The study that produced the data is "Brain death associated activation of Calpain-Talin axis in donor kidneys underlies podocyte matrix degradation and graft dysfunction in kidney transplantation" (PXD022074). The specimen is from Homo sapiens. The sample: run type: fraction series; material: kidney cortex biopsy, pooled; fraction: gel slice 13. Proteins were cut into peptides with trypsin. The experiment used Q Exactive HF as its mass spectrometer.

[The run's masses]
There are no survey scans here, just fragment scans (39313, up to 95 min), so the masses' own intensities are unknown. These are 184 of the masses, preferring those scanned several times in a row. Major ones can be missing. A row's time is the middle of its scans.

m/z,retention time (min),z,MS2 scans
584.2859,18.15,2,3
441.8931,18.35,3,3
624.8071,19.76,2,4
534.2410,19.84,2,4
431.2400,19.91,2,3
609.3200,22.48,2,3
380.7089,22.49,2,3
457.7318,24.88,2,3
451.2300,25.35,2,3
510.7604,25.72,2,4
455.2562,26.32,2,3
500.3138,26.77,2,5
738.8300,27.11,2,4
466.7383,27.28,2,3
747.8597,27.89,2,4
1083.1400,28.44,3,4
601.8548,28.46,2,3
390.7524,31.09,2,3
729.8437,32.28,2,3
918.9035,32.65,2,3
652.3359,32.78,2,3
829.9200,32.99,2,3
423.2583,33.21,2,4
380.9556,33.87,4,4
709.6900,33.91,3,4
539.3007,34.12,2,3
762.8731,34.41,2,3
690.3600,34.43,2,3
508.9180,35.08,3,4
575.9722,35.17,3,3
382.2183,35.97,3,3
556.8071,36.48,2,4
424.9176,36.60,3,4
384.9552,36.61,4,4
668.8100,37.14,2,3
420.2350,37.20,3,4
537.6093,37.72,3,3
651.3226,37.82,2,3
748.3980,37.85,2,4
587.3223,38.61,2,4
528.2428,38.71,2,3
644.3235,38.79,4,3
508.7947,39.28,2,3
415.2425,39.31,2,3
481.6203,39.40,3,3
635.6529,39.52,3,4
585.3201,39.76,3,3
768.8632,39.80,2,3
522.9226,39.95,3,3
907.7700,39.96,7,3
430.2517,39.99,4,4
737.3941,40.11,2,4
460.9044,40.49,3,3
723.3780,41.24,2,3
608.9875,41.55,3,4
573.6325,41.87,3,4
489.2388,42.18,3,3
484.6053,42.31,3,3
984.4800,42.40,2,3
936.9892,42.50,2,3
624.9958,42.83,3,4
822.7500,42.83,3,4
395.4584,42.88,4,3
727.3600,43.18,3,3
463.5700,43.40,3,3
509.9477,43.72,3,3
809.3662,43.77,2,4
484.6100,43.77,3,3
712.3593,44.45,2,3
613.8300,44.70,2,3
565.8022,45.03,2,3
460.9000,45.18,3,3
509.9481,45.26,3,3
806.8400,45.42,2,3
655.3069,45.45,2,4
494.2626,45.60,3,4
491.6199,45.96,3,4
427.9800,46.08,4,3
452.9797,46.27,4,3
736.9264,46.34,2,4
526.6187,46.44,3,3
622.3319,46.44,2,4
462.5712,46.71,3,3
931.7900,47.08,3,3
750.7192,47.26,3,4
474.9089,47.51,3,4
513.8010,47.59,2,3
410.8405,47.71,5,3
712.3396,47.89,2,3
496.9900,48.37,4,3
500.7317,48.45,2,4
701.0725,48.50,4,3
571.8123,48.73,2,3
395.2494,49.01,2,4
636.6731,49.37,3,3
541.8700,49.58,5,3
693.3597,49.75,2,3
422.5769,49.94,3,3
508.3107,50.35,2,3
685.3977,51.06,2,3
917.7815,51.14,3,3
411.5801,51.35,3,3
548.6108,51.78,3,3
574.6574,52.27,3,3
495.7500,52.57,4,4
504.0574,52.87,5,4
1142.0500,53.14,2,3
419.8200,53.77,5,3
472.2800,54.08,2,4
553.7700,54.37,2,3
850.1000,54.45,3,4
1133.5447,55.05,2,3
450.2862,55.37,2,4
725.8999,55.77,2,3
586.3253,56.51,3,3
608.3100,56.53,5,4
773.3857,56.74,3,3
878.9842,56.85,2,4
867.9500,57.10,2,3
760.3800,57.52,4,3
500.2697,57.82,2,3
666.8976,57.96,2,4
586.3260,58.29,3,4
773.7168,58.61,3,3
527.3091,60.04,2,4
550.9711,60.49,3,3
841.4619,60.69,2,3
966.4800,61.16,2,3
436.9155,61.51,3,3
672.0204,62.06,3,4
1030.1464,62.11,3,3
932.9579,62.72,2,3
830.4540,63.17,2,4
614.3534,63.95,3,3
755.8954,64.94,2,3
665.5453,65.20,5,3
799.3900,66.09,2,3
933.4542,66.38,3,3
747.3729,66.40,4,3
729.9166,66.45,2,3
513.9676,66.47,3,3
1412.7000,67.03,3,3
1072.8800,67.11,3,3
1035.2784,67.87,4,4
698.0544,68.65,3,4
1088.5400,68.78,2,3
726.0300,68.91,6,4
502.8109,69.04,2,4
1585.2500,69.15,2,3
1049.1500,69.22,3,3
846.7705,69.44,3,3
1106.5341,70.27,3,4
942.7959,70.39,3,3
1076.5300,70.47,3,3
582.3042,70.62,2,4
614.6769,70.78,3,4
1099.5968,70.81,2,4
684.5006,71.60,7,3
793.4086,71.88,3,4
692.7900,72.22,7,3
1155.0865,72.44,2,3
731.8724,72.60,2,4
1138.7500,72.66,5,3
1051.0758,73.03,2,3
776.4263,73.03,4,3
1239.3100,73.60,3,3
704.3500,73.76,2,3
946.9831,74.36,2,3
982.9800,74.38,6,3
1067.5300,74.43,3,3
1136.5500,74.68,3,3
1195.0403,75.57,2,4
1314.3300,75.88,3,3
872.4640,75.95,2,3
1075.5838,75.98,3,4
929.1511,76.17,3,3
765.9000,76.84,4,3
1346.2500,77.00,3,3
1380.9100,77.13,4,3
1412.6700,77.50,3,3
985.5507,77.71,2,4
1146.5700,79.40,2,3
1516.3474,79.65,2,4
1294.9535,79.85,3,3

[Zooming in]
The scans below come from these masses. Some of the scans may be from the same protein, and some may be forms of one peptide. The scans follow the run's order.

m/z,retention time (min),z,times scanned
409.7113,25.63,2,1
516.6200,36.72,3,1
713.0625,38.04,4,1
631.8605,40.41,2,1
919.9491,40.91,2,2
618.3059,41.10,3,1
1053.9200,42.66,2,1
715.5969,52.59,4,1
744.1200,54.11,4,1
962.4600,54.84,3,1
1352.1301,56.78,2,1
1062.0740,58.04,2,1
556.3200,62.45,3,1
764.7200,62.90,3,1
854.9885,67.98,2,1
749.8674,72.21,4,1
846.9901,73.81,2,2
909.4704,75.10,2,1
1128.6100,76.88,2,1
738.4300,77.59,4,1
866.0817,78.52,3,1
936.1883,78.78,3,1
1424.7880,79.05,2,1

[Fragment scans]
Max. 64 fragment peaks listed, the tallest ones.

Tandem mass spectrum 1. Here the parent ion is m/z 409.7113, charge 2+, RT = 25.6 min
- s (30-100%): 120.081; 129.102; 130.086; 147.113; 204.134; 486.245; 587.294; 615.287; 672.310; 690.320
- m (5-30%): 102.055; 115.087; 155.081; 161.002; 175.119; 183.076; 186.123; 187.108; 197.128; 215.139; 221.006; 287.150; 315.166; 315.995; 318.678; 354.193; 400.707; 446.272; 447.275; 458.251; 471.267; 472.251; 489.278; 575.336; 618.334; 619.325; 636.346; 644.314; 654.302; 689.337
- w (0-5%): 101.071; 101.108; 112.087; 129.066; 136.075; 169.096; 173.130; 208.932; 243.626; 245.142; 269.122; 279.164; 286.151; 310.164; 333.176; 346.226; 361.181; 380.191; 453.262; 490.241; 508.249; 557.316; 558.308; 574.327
Ions assigned:
129.102 → y1-H2O
120.081 → imm F
672.310 → b6
204.134 → y2
486.245 → b4
587.294 → a5
130.086 → y1-NH3
615.287 → b5
147.113 → y1
644.314 → a6
155.081 → a2
489.278 → y4
315.166 → y3-H2O
318.678 → y5 2+
472.251 → y4-NH3
186.123 → y2-H2O
400.707 → precursor-H2O 2+
618.334 → y5-H2O
636.346 → y5
102.055 → imm E
471.267 → y4-H2O
458.251 → a4
187.108 → y2-NH3
354.193 → y6 2+
654.302 → b6-H2O
183.076 → b2
619.325 → y5-NH3
333.176 → y3
286.151 → internal RE
101.071 → imm Q
310.164 → y5-NH3 2+
101.108 → imm K
245.142 → y4 2+
243.626 → b4 2+
112.087 → imm R-NH3
490.241 → internal FREG
Best match: (pyro)-QAFREGK
Probability correct: 0.99
Next best: -

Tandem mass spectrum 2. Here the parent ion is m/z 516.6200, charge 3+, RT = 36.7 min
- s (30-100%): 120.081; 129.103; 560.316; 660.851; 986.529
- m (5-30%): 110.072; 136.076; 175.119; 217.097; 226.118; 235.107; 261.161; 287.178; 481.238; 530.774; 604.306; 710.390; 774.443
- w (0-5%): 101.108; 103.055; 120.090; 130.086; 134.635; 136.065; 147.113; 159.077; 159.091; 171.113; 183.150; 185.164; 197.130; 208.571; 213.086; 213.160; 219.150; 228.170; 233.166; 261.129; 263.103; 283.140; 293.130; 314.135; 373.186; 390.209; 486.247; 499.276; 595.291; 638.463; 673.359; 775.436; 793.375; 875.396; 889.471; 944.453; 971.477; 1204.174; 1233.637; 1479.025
Ions assigned:
120.081 → imm F
660.851 → y11 2+
287.178 → y4 2+
604.306 → y10 2+
175.119 → y1
530.774 → y9 2+
481.238 → y8 2+
710.390 → y12 2+
944.453 → y8-NH3
228.170 → b2
101.108 → a1
Best match: KVLFVGESDIRER
Probability correct: 0.90
Next best: -
Likely interfering peptide: FDGNKPDTLGLNTR (3+, m/z 516.60): b2 263.103, y3 390.209, y5 560.316, y7 774.443, b8 875.396, y8 889.471, y9 986.529

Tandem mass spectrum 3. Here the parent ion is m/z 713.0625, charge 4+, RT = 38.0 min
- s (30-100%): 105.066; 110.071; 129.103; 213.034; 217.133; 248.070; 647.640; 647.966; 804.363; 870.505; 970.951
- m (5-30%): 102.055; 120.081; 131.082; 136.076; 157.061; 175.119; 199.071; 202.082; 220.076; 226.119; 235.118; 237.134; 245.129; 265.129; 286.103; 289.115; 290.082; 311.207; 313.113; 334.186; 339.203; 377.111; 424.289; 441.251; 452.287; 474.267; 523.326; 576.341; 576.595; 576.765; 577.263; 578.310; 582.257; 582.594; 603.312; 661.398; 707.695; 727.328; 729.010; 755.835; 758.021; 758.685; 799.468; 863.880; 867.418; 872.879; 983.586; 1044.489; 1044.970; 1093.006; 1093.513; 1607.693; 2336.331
Ions assigned:
804.363 → y14 2+
248.070 → b2
970.951 → y17 2+
110.071 → imm H
647.640 → y17 3+
217.133 → internal PF-CO
202.082 → internal SN
175.119 → y1
334.186 → internal PVH
863.880 → y15-H2O 2+
603.312 → y5
474.267 → y4
377.111 → b3
1607.693 → y14
1093.513 → y19 2+ isotope
235.118 → internal HP
872.879 → y15 2+
120.081 → imm F
755.835 → y13 2+
758.021 → y20 3+
729.010 → y19 3+
1093.006 → y19 2+
245.129 → internal PF
578.310 → internal PFPVH
102.055 → imm E
577.263 → y9 2+ isotope
220.076 → a2
582.257 → y15 3+
1044.489 → y18 2+
289.115 → internal SNS
237.134 → internal VH
441.251 → internal PFPV
290.082 → internal C(cam)E
727.328 → y12 2+
576.765 → y9 2+
Best match: SC(cam)ESNSPFPVHPGTAEC(cam)C(cam)TKEGLER
Probability correct: 0.99
Next best: -

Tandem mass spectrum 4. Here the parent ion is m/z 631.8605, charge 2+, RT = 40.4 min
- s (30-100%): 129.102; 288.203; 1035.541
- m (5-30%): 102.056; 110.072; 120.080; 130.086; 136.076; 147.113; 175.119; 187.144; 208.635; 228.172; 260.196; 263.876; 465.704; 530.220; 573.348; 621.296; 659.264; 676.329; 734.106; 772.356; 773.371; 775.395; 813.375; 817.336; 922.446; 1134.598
Ions assigned:
1035.541 → y9
288.203 → y2
676.329 → y6
175.119 → y1
775.395 → y7
120.080 → imm F
922.446 → y8
102.056 → imm E
228.172 → b2
1134.598 → y10
Best match: KVLFVGESDIR
Probability correct: 0.99
Next best: -

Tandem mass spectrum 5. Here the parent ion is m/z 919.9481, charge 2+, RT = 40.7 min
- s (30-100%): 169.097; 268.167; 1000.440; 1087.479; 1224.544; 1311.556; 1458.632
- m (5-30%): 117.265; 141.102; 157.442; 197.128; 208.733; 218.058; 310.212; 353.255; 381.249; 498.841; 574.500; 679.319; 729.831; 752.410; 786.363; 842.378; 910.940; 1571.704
Ions assigned:
1087.479 → y10
268.167 → b3
1311.556 → y12
1458.632 → y13
1224.544 → y11
1000.440 → y9
169.097 → b2
381.249 → b4
310.212 → internal PVI
353.255 → a4
842.378 → y7
197.128 → internal PV
1571.704 → y14
910.940 → precursor-H2O 2+
786.363 → y14 2+
141.102 → a2
729.831 → y13 2+
752.410 → b7
679.319 → y6
Best match: APVIFSHSSAYSVC(cam)ASR
Probability correct: 0.99
Next best: -

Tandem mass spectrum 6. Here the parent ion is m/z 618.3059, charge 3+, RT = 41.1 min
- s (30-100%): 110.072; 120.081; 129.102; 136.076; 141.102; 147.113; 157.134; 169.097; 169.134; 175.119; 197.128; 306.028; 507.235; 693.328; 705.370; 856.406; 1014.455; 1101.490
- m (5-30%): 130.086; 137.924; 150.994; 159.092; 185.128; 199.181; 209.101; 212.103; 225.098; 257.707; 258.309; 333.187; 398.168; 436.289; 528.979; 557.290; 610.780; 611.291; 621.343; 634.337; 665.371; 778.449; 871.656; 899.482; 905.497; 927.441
Compared with scan 5, this peptide measures about 14.01 Da heavier. Recurring here: that scan's b2. Moved by the same mass: scan 5's y6 to 693.328, y7 to 856.406, y9 to 1014.455, y10 to 1101.490.
Ions assigned:
110.072 → imm H
1101.490 → y10
507.235 → y4
169.134 → internal PV-CO
120.081 → imm F
141.102 → a2
169.097 → b2
693.328 → y6
136.076 → imm Y
175.119 → y1
197.128 → internal PV
856.406 → y7
1014.455 → y9
225.098 → internal SH
927.441 → y8
333.187 → y3
610.780 → y11-H2O 2+
Best match: APVIFSHSSAYSVC(pam)ASR
Probability correct: 0.75
Next best: other, probability 0.25

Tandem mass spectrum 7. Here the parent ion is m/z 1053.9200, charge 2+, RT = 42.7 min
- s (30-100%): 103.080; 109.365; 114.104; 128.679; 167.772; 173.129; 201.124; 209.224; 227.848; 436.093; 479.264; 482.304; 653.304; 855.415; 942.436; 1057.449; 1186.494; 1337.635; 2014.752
Ions assigned:
1186.494 → y10
173.129 → a2
436.093 → internal C(cam)C(cam)D
942.436 → y8
653.304 → y5
1057.449 → y9
479.264 → y4
201.124 → b2
855.415 → y7
Best match: SLGEC(cam)C(cam)DVEDSTTC(pam)FNAK
Probability correct: 0.40
Next best: other, probability 0.60

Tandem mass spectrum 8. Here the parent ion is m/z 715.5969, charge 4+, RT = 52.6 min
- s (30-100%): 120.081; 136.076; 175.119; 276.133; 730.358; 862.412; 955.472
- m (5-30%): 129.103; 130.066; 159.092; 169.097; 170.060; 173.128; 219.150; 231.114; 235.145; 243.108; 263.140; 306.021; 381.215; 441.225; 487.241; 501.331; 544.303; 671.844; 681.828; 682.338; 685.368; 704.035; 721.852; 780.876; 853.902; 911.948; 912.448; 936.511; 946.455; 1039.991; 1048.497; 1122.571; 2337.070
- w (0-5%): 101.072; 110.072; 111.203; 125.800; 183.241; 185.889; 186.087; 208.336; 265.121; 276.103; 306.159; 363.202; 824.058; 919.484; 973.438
Ions assigned:
120.081 → imm F
730.358 → y12 2+
136.076 → imm Y
862.412 → y14 2+
955.472 → y16 2+
276.133 → b3
175.119 → y1
487.241 → y12 3+
780.876 → y13 2+
1048.497 → y17 2+
501.331 → y4
544.303 → y9 2+
159.092 → imm W
853.902 → y14-NH3 2+
721.852 → y12-NH3 2+
911.948 → y15 2+
1039.991 → y17-NH3 2+
946.455 → y16-H2O 2+
681.828 → y11 2+
263.140 → internal VY
235.145 → internal VY-CO
243.108 → internal QN
101.072 → a2
363.202 → y9 3+
186.087 → internal GQ
265.121 → internal YT
Best match: AGFVGGQFWSVYTPC(cam)DTQNKDAVRR
Probability correct: 0.90
Next best: -

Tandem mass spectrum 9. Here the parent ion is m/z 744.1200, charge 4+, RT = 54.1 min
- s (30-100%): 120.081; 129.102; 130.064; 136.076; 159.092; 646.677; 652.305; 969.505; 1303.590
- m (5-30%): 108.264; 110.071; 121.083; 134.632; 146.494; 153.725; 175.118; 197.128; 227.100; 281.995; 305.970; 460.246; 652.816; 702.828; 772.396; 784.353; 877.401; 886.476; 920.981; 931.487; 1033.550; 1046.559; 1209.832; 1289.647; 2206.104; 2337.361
Ions assigned:
159.092 → imm W
652.305 → y11 2+
120.081 → imm F
1303.590 → y11
136.076 → imm Y
702.828 → y12 2+
175.118 → y1
886.476 → b9
877.401 → y15 2+
1033.550 → b10
931.487 → y8
784.353 → y13 2+
1289.647 → b12-NH3
460.246 → y4
121.083 → imm F isotope
Best match: LRAGFVGGQFWSVYTPC(cam)DTQNKDAVR via the M+1 peak
Probability correct: 0.90
Next best: -

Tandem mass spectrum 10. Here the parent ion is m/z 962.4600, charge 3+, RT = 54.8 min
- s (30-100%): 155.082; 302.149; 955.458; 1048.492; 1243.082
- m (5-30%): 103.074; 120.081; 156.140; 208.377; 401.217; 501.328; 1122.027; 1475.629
Ions assigned:
1243.082 → y21 2+
302.149 → b3
155.082 → b2
1048.492 → y17 2+
955.458 → y16 2+
401.217 → b4
1122.027 → y18 2+
501.328 → y4
120.081 → imm F
Best match: (+26)-AGFVGGQFWSVYTPC(cam)DTQNKDAVRR
Probability correct: 0.40
Next best: other, probability 0.60

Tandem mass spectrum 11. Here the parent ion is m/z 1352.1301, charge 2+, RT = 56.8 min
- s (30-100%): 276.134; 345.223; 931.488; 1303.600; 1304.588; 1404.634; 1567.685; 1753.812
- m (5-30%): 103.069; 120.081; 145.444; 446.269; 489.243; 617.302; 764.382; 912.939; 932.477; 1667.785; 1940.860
Ions assigned:
1303.600 → y11
931.488 → y8
345.223 → y3
1753.812 → y15
276.134 → b3
120.081 → imm F
617.302 → b7
489.243 → b6
Best match: AGFVGGQFWSVYTPC(cam)DTQNKDAVR
Probability correct: 0.90
Next best: -

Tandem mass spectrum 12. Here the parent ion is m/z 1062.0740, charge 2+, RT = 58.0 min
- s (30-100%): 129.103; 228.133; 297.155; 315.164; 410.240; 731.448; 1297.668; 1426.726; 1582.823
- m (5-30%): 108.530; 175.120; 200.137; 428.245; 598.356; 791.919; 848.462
Ions assigned:
410.240 → b4-H2O
297.155 → b3-H2O
315.164 → b3
1426.726 → y14
129.103 → a1
731.448 → y7
1582.823 → y16
1297.668 → y13
228.133 → b2
200.137 → a2
428.245 → b4
791.919 → y16 2+
848.462 → y17 2+
598.356 → b6
175.120 → y1
Best match: (cam)-VASLIGVEGGHSIDSSLGVLR
Probability correct: 0.40
Next best: other, probability 0.60

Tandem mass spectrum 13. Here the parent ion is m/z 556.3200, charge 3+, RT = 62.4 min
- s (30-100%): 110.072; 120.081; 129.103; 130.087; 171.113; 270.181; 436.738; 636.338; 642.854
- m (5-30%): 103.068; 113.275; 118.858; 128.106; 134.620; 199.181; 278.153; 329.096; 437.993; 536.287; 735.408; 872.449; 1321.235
Ions assigned:
129.103 → y1-H2O
110.072 → imm H
270.181 → b3
436.738 → y8 2+
642.854 → y12 2+
171.113 → b2
636.338 → y6
130.087 → y1-NH3
735.408 → y7
278.153 → y2
Best match: LGVLIDLAHVSVATMK
Probability correct: 0.90
Next best: -

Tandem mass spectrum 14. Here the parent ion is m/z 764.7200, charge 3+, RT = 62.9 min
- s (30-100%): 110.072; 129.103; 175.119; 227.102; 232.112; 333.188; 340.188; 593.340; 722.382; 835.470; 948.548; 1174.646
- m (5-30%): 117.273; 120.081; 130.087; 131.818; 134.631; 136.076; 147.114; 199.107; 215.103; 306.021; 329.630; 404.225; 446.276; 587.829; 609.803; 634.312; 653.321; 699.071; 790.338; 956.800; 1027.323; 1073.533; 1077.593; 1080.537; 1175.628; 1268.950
Ions assigned:
1174.646 → y10
722.382 → y6
227.102 → internal PE
835.470 → y7
948.548 → y8
333.188 → y3
593.340 → y5
175.119 → y1
232.112 → a2
340.188 → internal PEL
1077.593 → y9
120.081 → imm F
587.829 → y10 2+
446.276 → y4
199.107 → internal PE-CO
790.338 → b7
Best match: C(cam)VSKDAELAGSPELLEFLGTR
Probability correct: 0.99
Next best: -

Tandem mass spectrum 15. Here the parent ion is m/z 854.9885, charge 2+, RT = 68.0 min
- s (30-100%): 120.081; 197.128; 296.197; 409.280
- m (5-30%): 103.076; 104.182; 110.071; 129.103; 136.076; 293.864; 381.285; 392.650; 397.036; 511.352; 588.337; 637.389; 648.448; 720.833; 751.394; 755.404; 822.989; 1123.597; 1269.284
Ions assigned:
296.197 → b3
197.128 → b2
409.280 → b4
129.103 → y1-H2O
637.389 → b6
588.337 → y6-CH4SO
110.071 → imm H
751.394 → y7
381.285 → a4
822.989 → precursor-CH4SO 2+
Best match: (+26)-LGVLIDLAHVSVATM(ox)K
Probability correct: 0.40
Next best: other, probability 0.60

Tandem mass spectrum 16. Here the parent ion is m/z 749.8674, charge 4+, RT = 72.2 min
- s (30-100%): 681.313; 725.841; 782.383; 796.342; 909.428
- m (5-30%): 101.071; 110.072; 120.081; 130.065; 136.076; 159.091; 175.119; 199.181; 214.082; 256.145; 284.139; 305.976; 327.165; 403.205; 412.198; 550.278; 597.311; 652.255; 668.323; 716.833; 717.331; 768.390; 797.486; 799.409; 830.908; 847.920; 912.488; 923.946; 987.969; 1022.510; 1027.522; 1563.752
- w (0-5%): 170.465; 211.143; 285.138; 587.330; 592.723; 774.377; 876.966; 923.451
Ions assigned:
725.841 → b13 2+
782.383 → b14 2+
796.342 → y6
681.313 → y5
909.428 → y7
1022.510 → y8
550.278 → y4
987.969 → b17 2+
412.198 → internal PWQ
284.139 → internal PW
923.946 → b16 2+
830.908 → b15 2+
120.081 → imm F
668.323 → b12 2+
1027.522 → b9
159.091 → imm W
101.071 → imm Q
717.331 → b13-NH3 2+
175.119 → y1
403.205 → y3
912.488 → b8
799.409 → b7
1563.752 → b14
716.833 → b13-H2O 2+
256.145 → internal PW-CO
110.072 → imm H
211.143 → internal LP
Best match: IMRDSPVIDGHNDLPWQLLDMFNNR
Probability correct: 0.99
Next best: -

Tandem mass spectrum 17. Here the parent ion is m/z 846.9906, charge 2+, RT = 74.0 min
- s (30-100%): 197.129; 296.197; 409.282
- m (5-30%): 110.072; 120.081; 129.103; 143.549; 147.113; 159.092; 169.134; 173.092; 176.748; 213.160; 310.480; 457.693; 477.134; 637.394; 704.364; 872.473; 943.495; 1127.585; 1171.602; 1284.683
Ions assigned:
296.197 → b3
197.129 → b2
409.282 → b4
1171.602 → y11
110.072 → imm H
129.103 → y1-H2O
1284.683 → y12
637.394 → b6
943.495 → y9
872.473 → y8
147.113 → y1
213.160 → internal VL
169.134 → a2
173.092 → internal AT
Best match: (+26)-LGVLIDLAHVSVATMK
Probability correct: 0.90
Next best: -

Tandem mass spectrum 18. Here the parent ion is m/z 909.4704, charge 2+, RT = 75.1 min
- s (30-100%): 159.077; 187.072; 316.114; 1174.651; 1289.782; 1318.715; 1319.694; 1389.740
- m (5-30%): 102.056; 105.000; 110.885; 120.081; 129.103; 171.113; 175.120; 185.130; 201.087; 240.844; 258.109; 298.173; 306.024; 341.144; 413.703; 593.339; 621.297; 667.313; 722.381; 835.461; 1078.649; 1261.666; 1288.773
Against scan 14, this peptide measures about 474.21 Da lighter. The peaks in common include scan 14's y1, y5, y6, y7 and y10.
Ions assigned:
1174.651 → y10
316.114 → b3
1318.715 → y12
187.072 → b2
1389.740 → y13
159.077 → a2
1261.666 → y11
201.087 → internal AE
171.113 → internal LG
722.381 → y6
175.120 → y1
835.461 → y7
120.081 → imm F
593.339 → y5
185.130 → internal LA
102.056 → imm E
Best match: DAELAGSPELLEFLGTR
Probability correct: 0.99
Next best: -

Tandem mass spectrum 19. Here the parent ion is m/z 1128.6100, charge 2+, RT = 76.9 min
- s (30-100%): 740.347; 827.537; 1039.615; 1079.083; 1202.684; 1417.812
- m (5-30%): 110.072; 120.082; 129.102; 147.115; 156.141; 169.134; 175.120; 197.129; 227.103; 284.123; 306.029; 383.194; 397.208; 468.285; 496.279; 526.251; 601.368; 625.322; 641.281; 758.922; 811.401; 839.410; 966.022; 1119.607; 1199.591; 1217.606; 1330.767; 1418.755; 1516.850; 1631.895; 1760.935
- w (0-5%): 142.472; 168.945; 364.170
Ions assigned:
1039.615 → y9
1202.684 → y10
1417.812 → y12
1079.083 → y19 2+
740.347 → b7
827.537 → y7
1516.850 → y13
175.120 → y1
641.281 → internal PEGLED
1760.935 → y15
1330.767 → y11
1631.895 → y14
526.251 → internal PEGLE
1119.607 → precursor-H2O 2+
839.410 → b8
1217.606 → b11
468.285 → a5
601.368 → y5
284.123 → internal PEG
966.022 → y17 2+
227.103 → internal PE
397.208 → internal PEGL
197.129 → b2
625.322 → b6
169.134 → a2
496.279 → b5
1199.591 → b11-H2O
383.194 → b4
Best match: VPEGLEDVSKYPDLIAELLR
Probability correct: 0.99
Next best: -

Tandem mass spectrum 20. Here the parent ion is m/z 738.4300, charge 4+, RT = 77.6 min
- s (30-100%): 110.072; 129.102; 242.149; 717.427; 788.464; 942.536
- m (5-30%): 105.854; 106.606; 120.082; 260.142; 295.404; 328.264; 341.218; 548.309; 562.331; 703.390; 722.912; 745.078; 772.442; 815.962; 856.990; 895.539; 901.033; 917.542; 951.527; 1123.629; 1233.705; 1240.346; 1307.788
Ions assigned:
788.464 → y7
717.427 → y6
110.072 → imm H
242.149 → internal LQ
942.536 → b18-H2O 2+
895.539 → b8
1123.629 → b10
772.442 → b14 2+
856.990 → y16 2+
815.962 → b15 2+
901.033 → b17 2+
722.912 → b13 2+
703.390 → y13 2+
1307.788 → b12
951.527 → b18 2+
562.331 → b10 2+
260.142 → internal MK
Best match: ELNRLGVLIDLAHVSVATMKATLQLSR via the M+2 peak
Probability correct: 0.90
Next best: -

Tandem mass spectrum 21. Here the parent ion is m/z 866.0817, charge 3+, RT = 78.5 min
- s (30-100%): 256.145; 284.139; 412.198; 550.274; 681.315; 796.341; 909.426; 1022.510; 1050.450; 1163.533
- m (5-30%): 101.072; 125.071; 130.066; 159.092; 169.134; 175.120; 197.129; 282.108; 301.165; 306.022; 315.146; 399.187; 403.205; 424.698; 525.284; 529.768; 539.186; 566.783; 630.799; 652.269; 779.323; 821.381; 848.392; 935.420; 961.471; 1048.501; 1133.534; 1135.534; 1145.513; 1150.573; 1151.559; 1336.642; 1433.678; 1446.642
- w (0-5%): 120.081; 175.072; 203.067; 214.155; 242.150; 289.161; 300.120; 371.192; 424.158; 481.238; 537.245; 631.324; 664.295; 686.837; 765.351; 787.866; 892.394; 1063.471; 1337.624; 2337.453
Relative to scan 16, this peptide measures about 400.22 Da lighter. Recurring here: that scan's y1, y3, y4, y5, y6, y7 and y8. Moved by the same mass, divided by the ion's charge: scan 16's b7 to 399.187 (b4 here), b14 to 1163.533 (b11 here), b15 2+ to 630.799 (b12 2+ here), b17 2+ to 787.866 (b14 2+ here).
Ions assigned:
796.341 → y6
909.426 → y7
681.315 → y5
1163.533 → b11
412.198 → internal PWQ
1022.510 → y8
284.139 → internal PW
1050.450 → b10
550.274 → y4
256.145 → internal PW-CO
1150.573 → y9
169.134 → internal PV-CO
403.205 → y3
1135.534 → a11
399.187 → b4
1133.534 → y9-NH3
282.108 → b3-H2O
101.072 → imm Q
315.146 → internal WQ
197.129 → internal PV
525.284 → internal LPWQ
175.120 → y1
935.420 → b9
630.799 → b12 2+
821.381 → b8
1145.513 → b11-H2O
159.092 → imm W
779.323 → y6-NH3
566.783 → y9-H2O 2+
1336.642 → y10
300.120 → b3
289.161 → y2
175.072 → a2
242.150 → internal QL
120.081 → imm F
424.158 → internal DGHN
892.394 → y7-NH3
371.192 → a4
203.067 → b2
787.866 → b14 2+
664.295 → y5-NH3
214.155 → internal QL-CO
Best match: DSPVIDGHNDLPWQLLDMFNNR
Probability correct: 0.99
Next best: -

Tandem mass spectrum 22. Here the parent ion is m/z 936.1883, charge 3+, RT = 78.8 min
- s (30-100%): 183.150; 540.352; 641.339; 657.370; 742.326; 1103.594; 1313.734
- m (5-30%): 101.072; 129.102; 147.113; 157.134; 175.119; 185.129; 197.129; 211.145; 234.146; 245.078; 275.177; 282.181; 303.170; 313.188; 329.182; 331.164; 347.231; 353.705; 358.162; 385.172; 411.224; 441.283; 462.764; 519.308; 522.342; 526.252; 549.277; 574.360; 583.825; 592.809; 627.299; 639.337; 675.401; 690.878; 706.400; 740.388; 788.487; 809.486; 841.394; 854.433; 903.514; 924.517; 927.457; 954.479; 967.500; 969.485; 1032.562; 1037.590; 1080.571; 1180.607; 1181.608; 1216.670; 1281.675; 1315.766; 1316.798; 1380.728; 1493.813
Ions assigned:
1313.734 → y12
540.352 → b5
657.370 → y12 2+
641.339 → b12 2+
183.150 → internal LP-CO
1103.594 → y10
211.145 → internal LP
924.517 → b9
1281.675 → b12
675.401 → y6
234.146 → y2
1032.562 → y9
129.102 → y1-H2O
313.188 → b3
526.252 → internal PLAED
627.299 → internal PTADLE
441.283 → b4
519.308 → b10 2+
347.231 → y3
903.514 → y8
185.129 → b2
385.172 → internal PTAD
462.764 → b9 2+
282.181 → internal PLA
197.129 → internal VP
788.487 → y7
583.825 → b11 2+
574.360 → y5
101.072 → imm Q
1037.590 → b10
358.162 → internal DLE
147.113 → y1
522.342 → b5-H2O
157.134 → a2
1216.670 → y11
1493.813 → b14
411.224 → internal PLAE
809.486 → b8
639.337 → internal PLAEDI
1380.728 → b13
690.878 → b13 2+
245.078 → internal ED
329.182 → internal ITN
Best match: LAQKVPTADLEDVLPLAEDITNILSK
Probability correct: 0.99
Next best: -

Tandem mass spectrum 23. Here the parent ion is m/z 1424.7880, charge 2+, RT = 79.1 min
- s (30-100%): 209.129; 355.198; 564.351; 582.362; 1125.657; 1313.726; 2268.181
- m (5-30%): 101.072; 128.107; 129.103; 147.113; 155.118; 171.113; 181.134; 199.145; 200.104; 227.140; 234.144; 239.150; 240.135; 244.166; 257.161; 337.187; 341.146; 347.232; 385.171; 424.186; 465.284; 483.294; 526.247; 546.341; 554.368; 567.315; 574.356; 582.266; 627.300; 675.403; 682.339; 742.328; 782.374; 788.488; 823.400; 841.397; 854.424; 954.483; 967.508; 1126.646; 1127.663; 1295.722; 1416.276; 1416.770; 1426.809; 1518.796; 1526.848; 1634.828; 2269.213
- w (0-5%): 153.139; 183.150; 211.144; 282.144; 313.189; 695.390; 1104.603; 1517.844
Ions assigned:
582.362 → b5
209.129 → b2-H2O
564.351 → b5-H2O
355.198 → b3
1313.726 → y12
129.103 → y1-H2O
465.284 → b4-H2O
227.140 → b2
257.161 → internal QK
337.187 → b3-H2O
483.294 → b4
101.072 → imm Q
1416.770 → precursor-NH3 2+ isotope
128.107 → a1
526.247 → internal PLAED
675.403 → y6
347.232 → y3
199.145 → a2
234.144 → y2
1295.722 → y12-H2O
788.488 → y7
554.368 → a5
1518.796 → b14-NH3
200.104 → internal AQ
1416.276 → precursor-NH3 2+
574.356 → y5
385.171 → internal PTAD
1426.809 → y13
627.300 → internal PTADLE
147.113 → y1
211.144 → internal LP
183.150 → internal LP-CO
Best match: (ac)-LAQKVPTADLEDVLPLAEDITNILSK
Probability correct: 0.40
Next best: other, probability 0.60

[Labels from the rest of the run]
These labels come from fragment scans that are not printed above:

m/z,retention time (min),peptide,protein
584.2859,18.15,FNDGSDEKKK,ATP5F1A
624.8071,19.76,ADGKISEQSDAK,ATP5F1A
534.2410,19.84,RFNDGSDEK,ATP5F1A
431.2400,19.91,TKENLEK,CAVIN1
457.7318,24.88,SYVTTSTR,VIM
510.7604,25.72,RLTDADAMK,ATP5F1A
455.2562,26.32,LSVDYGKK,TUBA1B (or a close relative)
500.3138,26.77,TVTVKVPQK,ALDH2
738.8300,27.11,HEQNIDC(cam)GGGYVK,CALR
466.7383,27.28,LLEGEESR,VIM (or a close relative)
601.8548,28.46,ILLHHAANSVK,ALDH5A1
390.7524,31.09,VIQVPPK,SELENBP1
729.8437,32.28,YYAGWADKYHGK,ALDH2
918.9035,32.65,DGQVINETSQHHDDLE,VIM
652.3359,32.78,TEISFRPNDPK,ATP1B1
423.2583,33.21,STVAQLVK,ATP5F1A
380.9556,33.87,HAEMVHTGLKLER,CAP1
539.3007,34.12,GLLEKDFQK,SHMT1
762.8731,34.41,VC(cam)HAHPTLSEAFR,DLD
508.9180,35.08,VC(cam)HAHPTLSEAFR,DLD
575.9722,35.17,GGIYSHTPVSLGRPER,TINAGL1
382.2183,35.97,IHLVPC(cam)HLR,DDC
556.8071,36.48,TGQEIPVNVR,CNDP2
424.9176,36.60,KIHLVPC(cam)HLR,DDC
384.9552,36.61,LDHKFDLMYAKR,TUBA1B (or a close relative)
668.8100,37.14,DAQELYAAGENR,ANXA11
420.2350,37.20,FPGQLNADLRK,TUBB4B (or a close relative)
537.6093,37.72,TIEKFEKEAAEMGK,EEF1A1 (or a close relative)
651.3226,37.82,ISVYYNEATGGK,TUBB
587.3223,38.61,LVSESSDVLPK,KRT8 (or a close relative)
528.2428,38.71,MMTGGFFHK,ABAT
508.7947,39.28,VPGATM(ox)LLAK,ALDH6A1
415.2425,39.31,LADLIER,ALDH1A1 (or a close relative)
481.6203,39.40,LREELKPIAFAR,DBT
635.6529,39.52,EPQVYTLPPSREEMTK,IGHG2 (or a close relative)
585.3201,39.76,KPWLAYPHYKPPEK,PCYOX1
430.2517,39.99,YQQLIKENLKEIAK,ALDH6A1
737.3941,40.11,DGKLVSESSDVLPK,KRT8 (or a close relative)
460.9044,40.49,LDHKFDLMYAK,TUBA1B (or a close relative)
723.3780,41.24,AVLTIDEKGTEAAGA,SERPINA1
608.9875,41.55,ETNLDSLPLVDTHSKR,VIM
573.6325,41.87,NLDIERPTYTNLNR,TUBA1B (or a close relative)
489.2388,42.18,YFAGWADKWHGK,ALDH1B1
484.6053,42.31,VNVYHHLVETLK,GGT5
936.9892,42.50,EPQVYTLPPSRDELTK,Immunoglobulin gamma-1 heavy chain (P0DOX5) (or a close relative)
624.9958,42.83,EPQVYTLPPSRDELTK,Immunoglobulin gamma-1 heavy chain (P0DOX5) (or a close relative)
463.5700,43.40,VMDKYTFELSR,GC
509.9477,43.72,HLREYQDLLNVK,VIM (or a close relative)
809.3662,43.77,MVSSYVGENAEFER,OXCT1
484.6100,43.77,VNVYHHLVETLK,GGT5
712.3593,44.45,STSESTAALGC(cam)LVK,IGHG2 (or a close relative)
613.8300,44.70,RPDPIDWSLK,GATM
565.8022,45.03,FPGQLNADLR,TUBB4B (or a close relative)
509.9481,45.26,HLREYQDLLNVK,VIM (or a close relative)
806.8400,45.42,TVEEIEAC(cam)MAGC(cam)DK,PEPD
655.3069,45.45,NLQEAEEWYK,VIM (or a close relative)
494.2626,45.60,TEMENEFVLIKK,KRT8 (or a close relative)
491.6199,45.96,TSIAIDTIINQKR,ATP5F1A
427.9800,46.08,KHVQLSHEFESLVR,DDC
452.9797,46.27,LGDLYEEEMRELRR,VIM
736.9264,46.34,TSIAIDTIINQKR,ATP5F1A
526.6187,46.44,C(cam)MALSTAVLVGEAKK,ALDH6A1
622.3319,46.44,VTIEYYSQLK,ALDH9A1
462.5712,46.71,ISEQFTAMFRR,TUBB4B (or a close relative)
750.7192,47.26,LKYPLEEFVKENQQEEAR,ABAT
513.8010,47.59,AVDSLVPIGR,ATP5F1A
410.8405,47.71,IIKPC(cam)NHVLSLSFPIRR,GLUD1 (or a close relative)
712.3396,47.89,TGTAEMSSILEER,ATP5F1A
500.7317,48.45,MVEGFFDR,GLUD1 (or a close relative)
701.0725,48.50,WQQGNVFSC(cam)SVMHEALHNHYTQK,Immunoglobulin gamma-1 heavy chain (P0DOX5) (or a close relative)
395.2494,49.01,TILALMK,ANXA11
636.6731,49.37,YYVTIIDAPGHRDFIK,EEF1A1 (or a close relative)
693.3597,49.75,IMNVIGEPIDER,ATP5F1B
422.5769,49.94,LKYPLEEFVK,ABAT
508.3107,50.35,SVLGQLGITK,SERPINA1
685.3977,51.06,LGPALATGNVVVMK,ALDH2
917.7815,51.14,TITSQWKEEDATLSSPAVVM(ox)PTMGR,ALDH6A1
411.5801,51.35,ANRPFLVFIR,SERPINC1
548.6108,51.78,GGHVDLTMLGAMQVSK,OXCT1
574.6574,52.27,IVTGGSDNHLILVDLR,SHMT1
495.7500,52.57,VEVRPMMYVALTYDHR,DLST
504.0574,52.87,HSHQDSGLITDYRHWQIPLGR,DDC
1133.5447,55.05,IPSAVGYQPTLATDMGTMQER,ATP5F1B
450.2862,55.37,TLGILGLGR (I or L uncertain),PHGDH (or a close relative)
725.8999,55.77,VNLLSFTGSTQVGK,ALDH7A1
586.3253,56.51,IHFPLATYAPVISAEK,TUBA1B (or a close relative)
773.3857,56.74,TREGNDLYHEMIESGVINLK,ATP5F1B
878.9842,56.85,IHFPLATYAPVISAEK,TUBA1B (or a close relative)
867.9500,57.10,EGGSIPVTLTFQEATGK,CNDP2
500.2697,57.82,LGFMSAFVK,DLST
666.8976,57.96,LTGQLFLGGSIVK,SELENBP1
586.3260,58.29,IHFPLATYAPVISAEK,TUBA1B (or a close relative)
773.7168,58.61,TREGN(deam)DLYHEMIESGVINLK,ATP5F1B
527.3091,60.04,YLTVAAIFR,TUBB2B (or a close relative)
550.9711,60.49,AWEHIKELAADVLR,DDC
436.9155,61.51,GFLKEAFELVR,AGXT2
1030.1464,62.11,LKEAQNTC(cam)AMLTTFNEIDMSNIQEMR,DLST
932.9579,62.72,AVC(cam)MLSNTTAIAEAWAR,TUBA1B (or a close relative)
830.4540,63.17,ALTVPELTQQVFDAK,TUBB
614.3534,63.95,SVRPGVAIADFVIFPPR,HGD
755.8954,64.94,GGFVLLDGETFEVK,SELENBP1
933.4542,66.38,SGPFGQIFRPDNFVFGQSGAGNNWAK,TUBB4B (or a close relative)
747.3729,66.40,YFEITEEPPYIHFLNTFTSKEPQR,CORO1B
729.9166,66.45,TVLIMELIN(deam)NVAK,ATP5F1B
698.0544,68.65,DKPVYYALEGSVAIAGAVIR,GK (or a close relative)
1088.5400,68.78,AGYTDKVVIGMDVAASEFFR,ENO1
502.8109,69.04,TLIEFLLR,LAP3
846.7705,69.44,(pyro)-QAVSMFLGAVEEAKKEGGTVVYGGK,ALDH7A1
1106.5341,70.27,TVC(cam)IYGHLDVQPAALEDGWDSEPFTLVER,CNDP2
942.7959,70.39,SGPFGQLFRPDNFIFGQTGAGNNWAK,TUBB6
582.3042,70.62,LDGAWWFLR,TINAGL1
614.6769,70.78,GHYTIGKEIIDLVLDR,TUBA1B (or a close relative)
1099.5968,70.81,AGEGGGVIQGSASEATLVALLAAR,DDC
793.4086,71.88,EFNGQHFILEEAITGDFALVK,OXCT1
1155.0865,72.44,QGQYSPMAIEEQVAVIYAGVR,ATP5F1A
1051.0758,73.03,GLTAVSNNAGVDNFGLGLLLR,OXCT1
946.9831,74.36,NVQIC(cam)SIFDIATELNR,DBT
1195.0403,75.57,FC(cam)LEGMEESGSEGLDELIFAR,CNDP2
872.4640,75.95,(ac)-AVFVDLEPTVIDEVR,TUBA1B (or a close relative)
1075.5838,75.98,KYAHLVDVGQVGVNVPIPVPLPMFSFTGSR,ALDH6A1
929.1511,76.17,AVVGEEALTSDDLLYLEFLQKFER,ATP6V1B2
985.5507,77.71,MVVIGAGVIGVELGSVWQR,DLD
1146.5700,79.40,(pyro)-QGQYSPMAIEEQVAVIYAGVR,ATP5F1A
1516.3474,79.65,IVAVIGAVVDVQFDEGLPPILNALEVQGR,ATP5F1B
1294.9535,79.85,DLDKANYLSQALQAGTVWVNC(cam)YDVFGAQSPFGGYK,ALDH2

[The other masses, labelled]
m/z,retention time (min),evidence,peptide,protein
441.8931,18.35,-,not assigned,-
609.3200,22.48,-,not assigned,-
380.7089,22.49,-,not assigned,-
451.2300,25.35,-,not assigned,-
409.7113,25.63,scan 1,(pyro)-QAFREGK,DPEP1
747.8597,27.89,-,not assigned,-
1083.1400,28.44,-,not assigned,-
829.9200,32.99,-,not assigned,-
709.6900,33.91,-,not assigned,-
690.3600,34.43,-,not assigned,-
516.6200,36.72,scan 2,KVLFVGESDIRER,HS1BP3
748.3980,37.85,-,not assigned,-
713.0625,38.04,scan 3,SC(cam)ESNSPFPVHPGTAEC(cam)C(cam)TKEGLER,GC
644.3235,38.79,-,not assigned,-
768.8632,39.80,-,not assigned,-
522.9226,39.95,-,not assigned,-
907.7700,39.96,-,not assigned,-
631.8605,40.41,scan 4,KVLFVGESDIR,HS1BP3
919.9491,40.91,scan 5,APVIFSHSSAYSVC(cam)ASR,DPEP1
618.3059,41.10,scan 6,APVIFSHSSAYSVC(pam)ASR (uncertain),"DPEP1, if the peptide is right"
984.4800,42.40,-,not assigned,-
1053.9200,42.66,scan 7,SLGEC(cam)C(cam)DVEDSTTC(pam)FNAK (only a guess),"GC, if the peptide is right"
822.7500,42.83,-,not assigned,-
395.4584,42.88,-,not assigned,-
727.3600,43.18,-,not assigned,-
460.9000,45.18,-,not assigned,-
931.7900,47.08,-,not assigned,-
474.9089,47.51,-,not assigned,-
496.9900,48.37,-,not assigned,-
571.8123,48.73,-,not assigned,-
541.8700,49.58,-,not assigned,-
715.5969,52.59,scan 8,AGFVGGQFWSVYTPC(cam)DTQNKDAVRR,DPEP1
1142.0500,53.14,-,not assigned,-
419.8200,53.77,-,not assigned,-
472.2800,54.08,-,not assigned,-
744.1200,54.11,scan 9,LRAGFVGGQFWSVYTPC(cam)DTQNKDAVR via the M+1 peak,DPEP1
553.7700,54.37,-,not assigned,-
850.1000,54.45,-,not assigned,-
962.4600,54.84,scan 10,(+26)-AGFVGGQFWSVYTPC(cam)DTQNKDAVRR (only a guess),"DPEP1, if the peptide is right"
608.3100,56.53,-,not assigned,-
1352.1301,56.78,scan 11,AGFVGGQFWSVYTPC(cam)DTQNKDAVR,DPEP1
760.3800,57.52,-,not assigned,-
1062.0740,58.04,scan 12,(cam)-VASLIGVEGGHSIDSSLGVLR (only a guess),"DPEP1, if the peptide is right"
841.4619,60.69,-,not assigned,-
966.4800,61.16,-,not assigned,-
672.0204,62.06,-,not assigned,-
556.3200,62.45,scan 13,LGVLIDLAHVSVATMK,DPEP1
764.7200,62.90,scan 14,C(cam)VSKDAELAGSPELLEFLGTR,HS1BP3
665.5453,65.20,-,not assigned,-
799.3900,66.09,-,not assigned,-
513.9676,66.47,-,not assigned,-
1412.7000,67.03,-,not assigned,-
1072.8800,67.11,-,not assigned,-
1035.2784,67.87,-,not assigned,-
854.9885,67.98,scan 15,(+26)-LGVLIDLAHVSVATM(ox)K (only a guess),"DPEP1, if the peptide is right"
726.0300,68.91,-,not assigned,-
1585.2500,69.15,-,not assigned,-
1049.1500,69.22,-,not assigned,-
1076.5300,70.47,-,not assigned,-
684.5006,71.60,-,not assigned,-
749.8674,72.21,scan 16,IMRDSPVIDGHNDLPWQLLDMFNNR,DPEP1
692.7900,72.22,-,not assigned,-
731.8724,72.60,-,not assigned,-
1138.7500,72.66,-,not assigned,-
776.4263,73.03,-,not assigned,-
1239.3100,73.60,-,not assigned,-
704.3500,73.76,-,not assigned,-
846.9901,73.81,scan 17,(+26)-LGVLIDLAHVSVATMK,DPEP1
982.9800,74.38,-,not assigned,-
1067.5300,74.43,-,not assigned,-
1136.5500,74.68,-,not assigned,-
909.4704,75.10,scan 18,DAELAGSPELLEFLGTR,HS1BP3
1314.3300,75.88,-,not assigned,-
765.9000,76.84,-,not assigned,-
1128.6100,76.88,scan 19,VPEGLEDVSKYPDLIAELLR,DPEP1
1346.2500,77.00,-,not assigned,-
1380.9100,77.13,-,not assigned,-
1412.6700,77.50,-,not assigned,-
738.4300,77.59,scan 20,ELNRLGVLIDLAHVSVATMKATLQLSR via the M+2 peak,DPEP1
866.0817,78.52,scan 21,DSPVIDGHNDLPWQLLDMFNNR,DPEP1
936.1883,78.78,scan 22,LAQKVPTADLEDVLPLAEDITNILSK,GC
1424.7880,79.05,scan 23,(ac)-LAQKVPTADLEDVLPLAEDITNILSK (only a guess),"GC, if the peptide is right"

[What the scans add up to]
- Scans 1, 5, 8, 9, 11, 13, 16, 17, 19, 20 and 21: 10 peptides of Dipeptidase 1 (DPEP1, P16444). These scans cover residues 26-50, 71-97, 127-133, 202-245 and 311-330 of its 411 residues. Scans 6, 10, 12 and 15 may belong here too.
- Scans 2, 4, 14 and 18: 4 peptides of HCLS1-binding protein 3 (HS1BP3, Q53T59). These scans cover residues 96-108 and 118-138 of its 392 residues.
- Scans 3 and 22: 2 peptides of Vitamin D-binding protein (GC, P02774). These scans cover residues 95-119 and 239-264 of its 474 residues. Scans 7 and 23 may belong here too.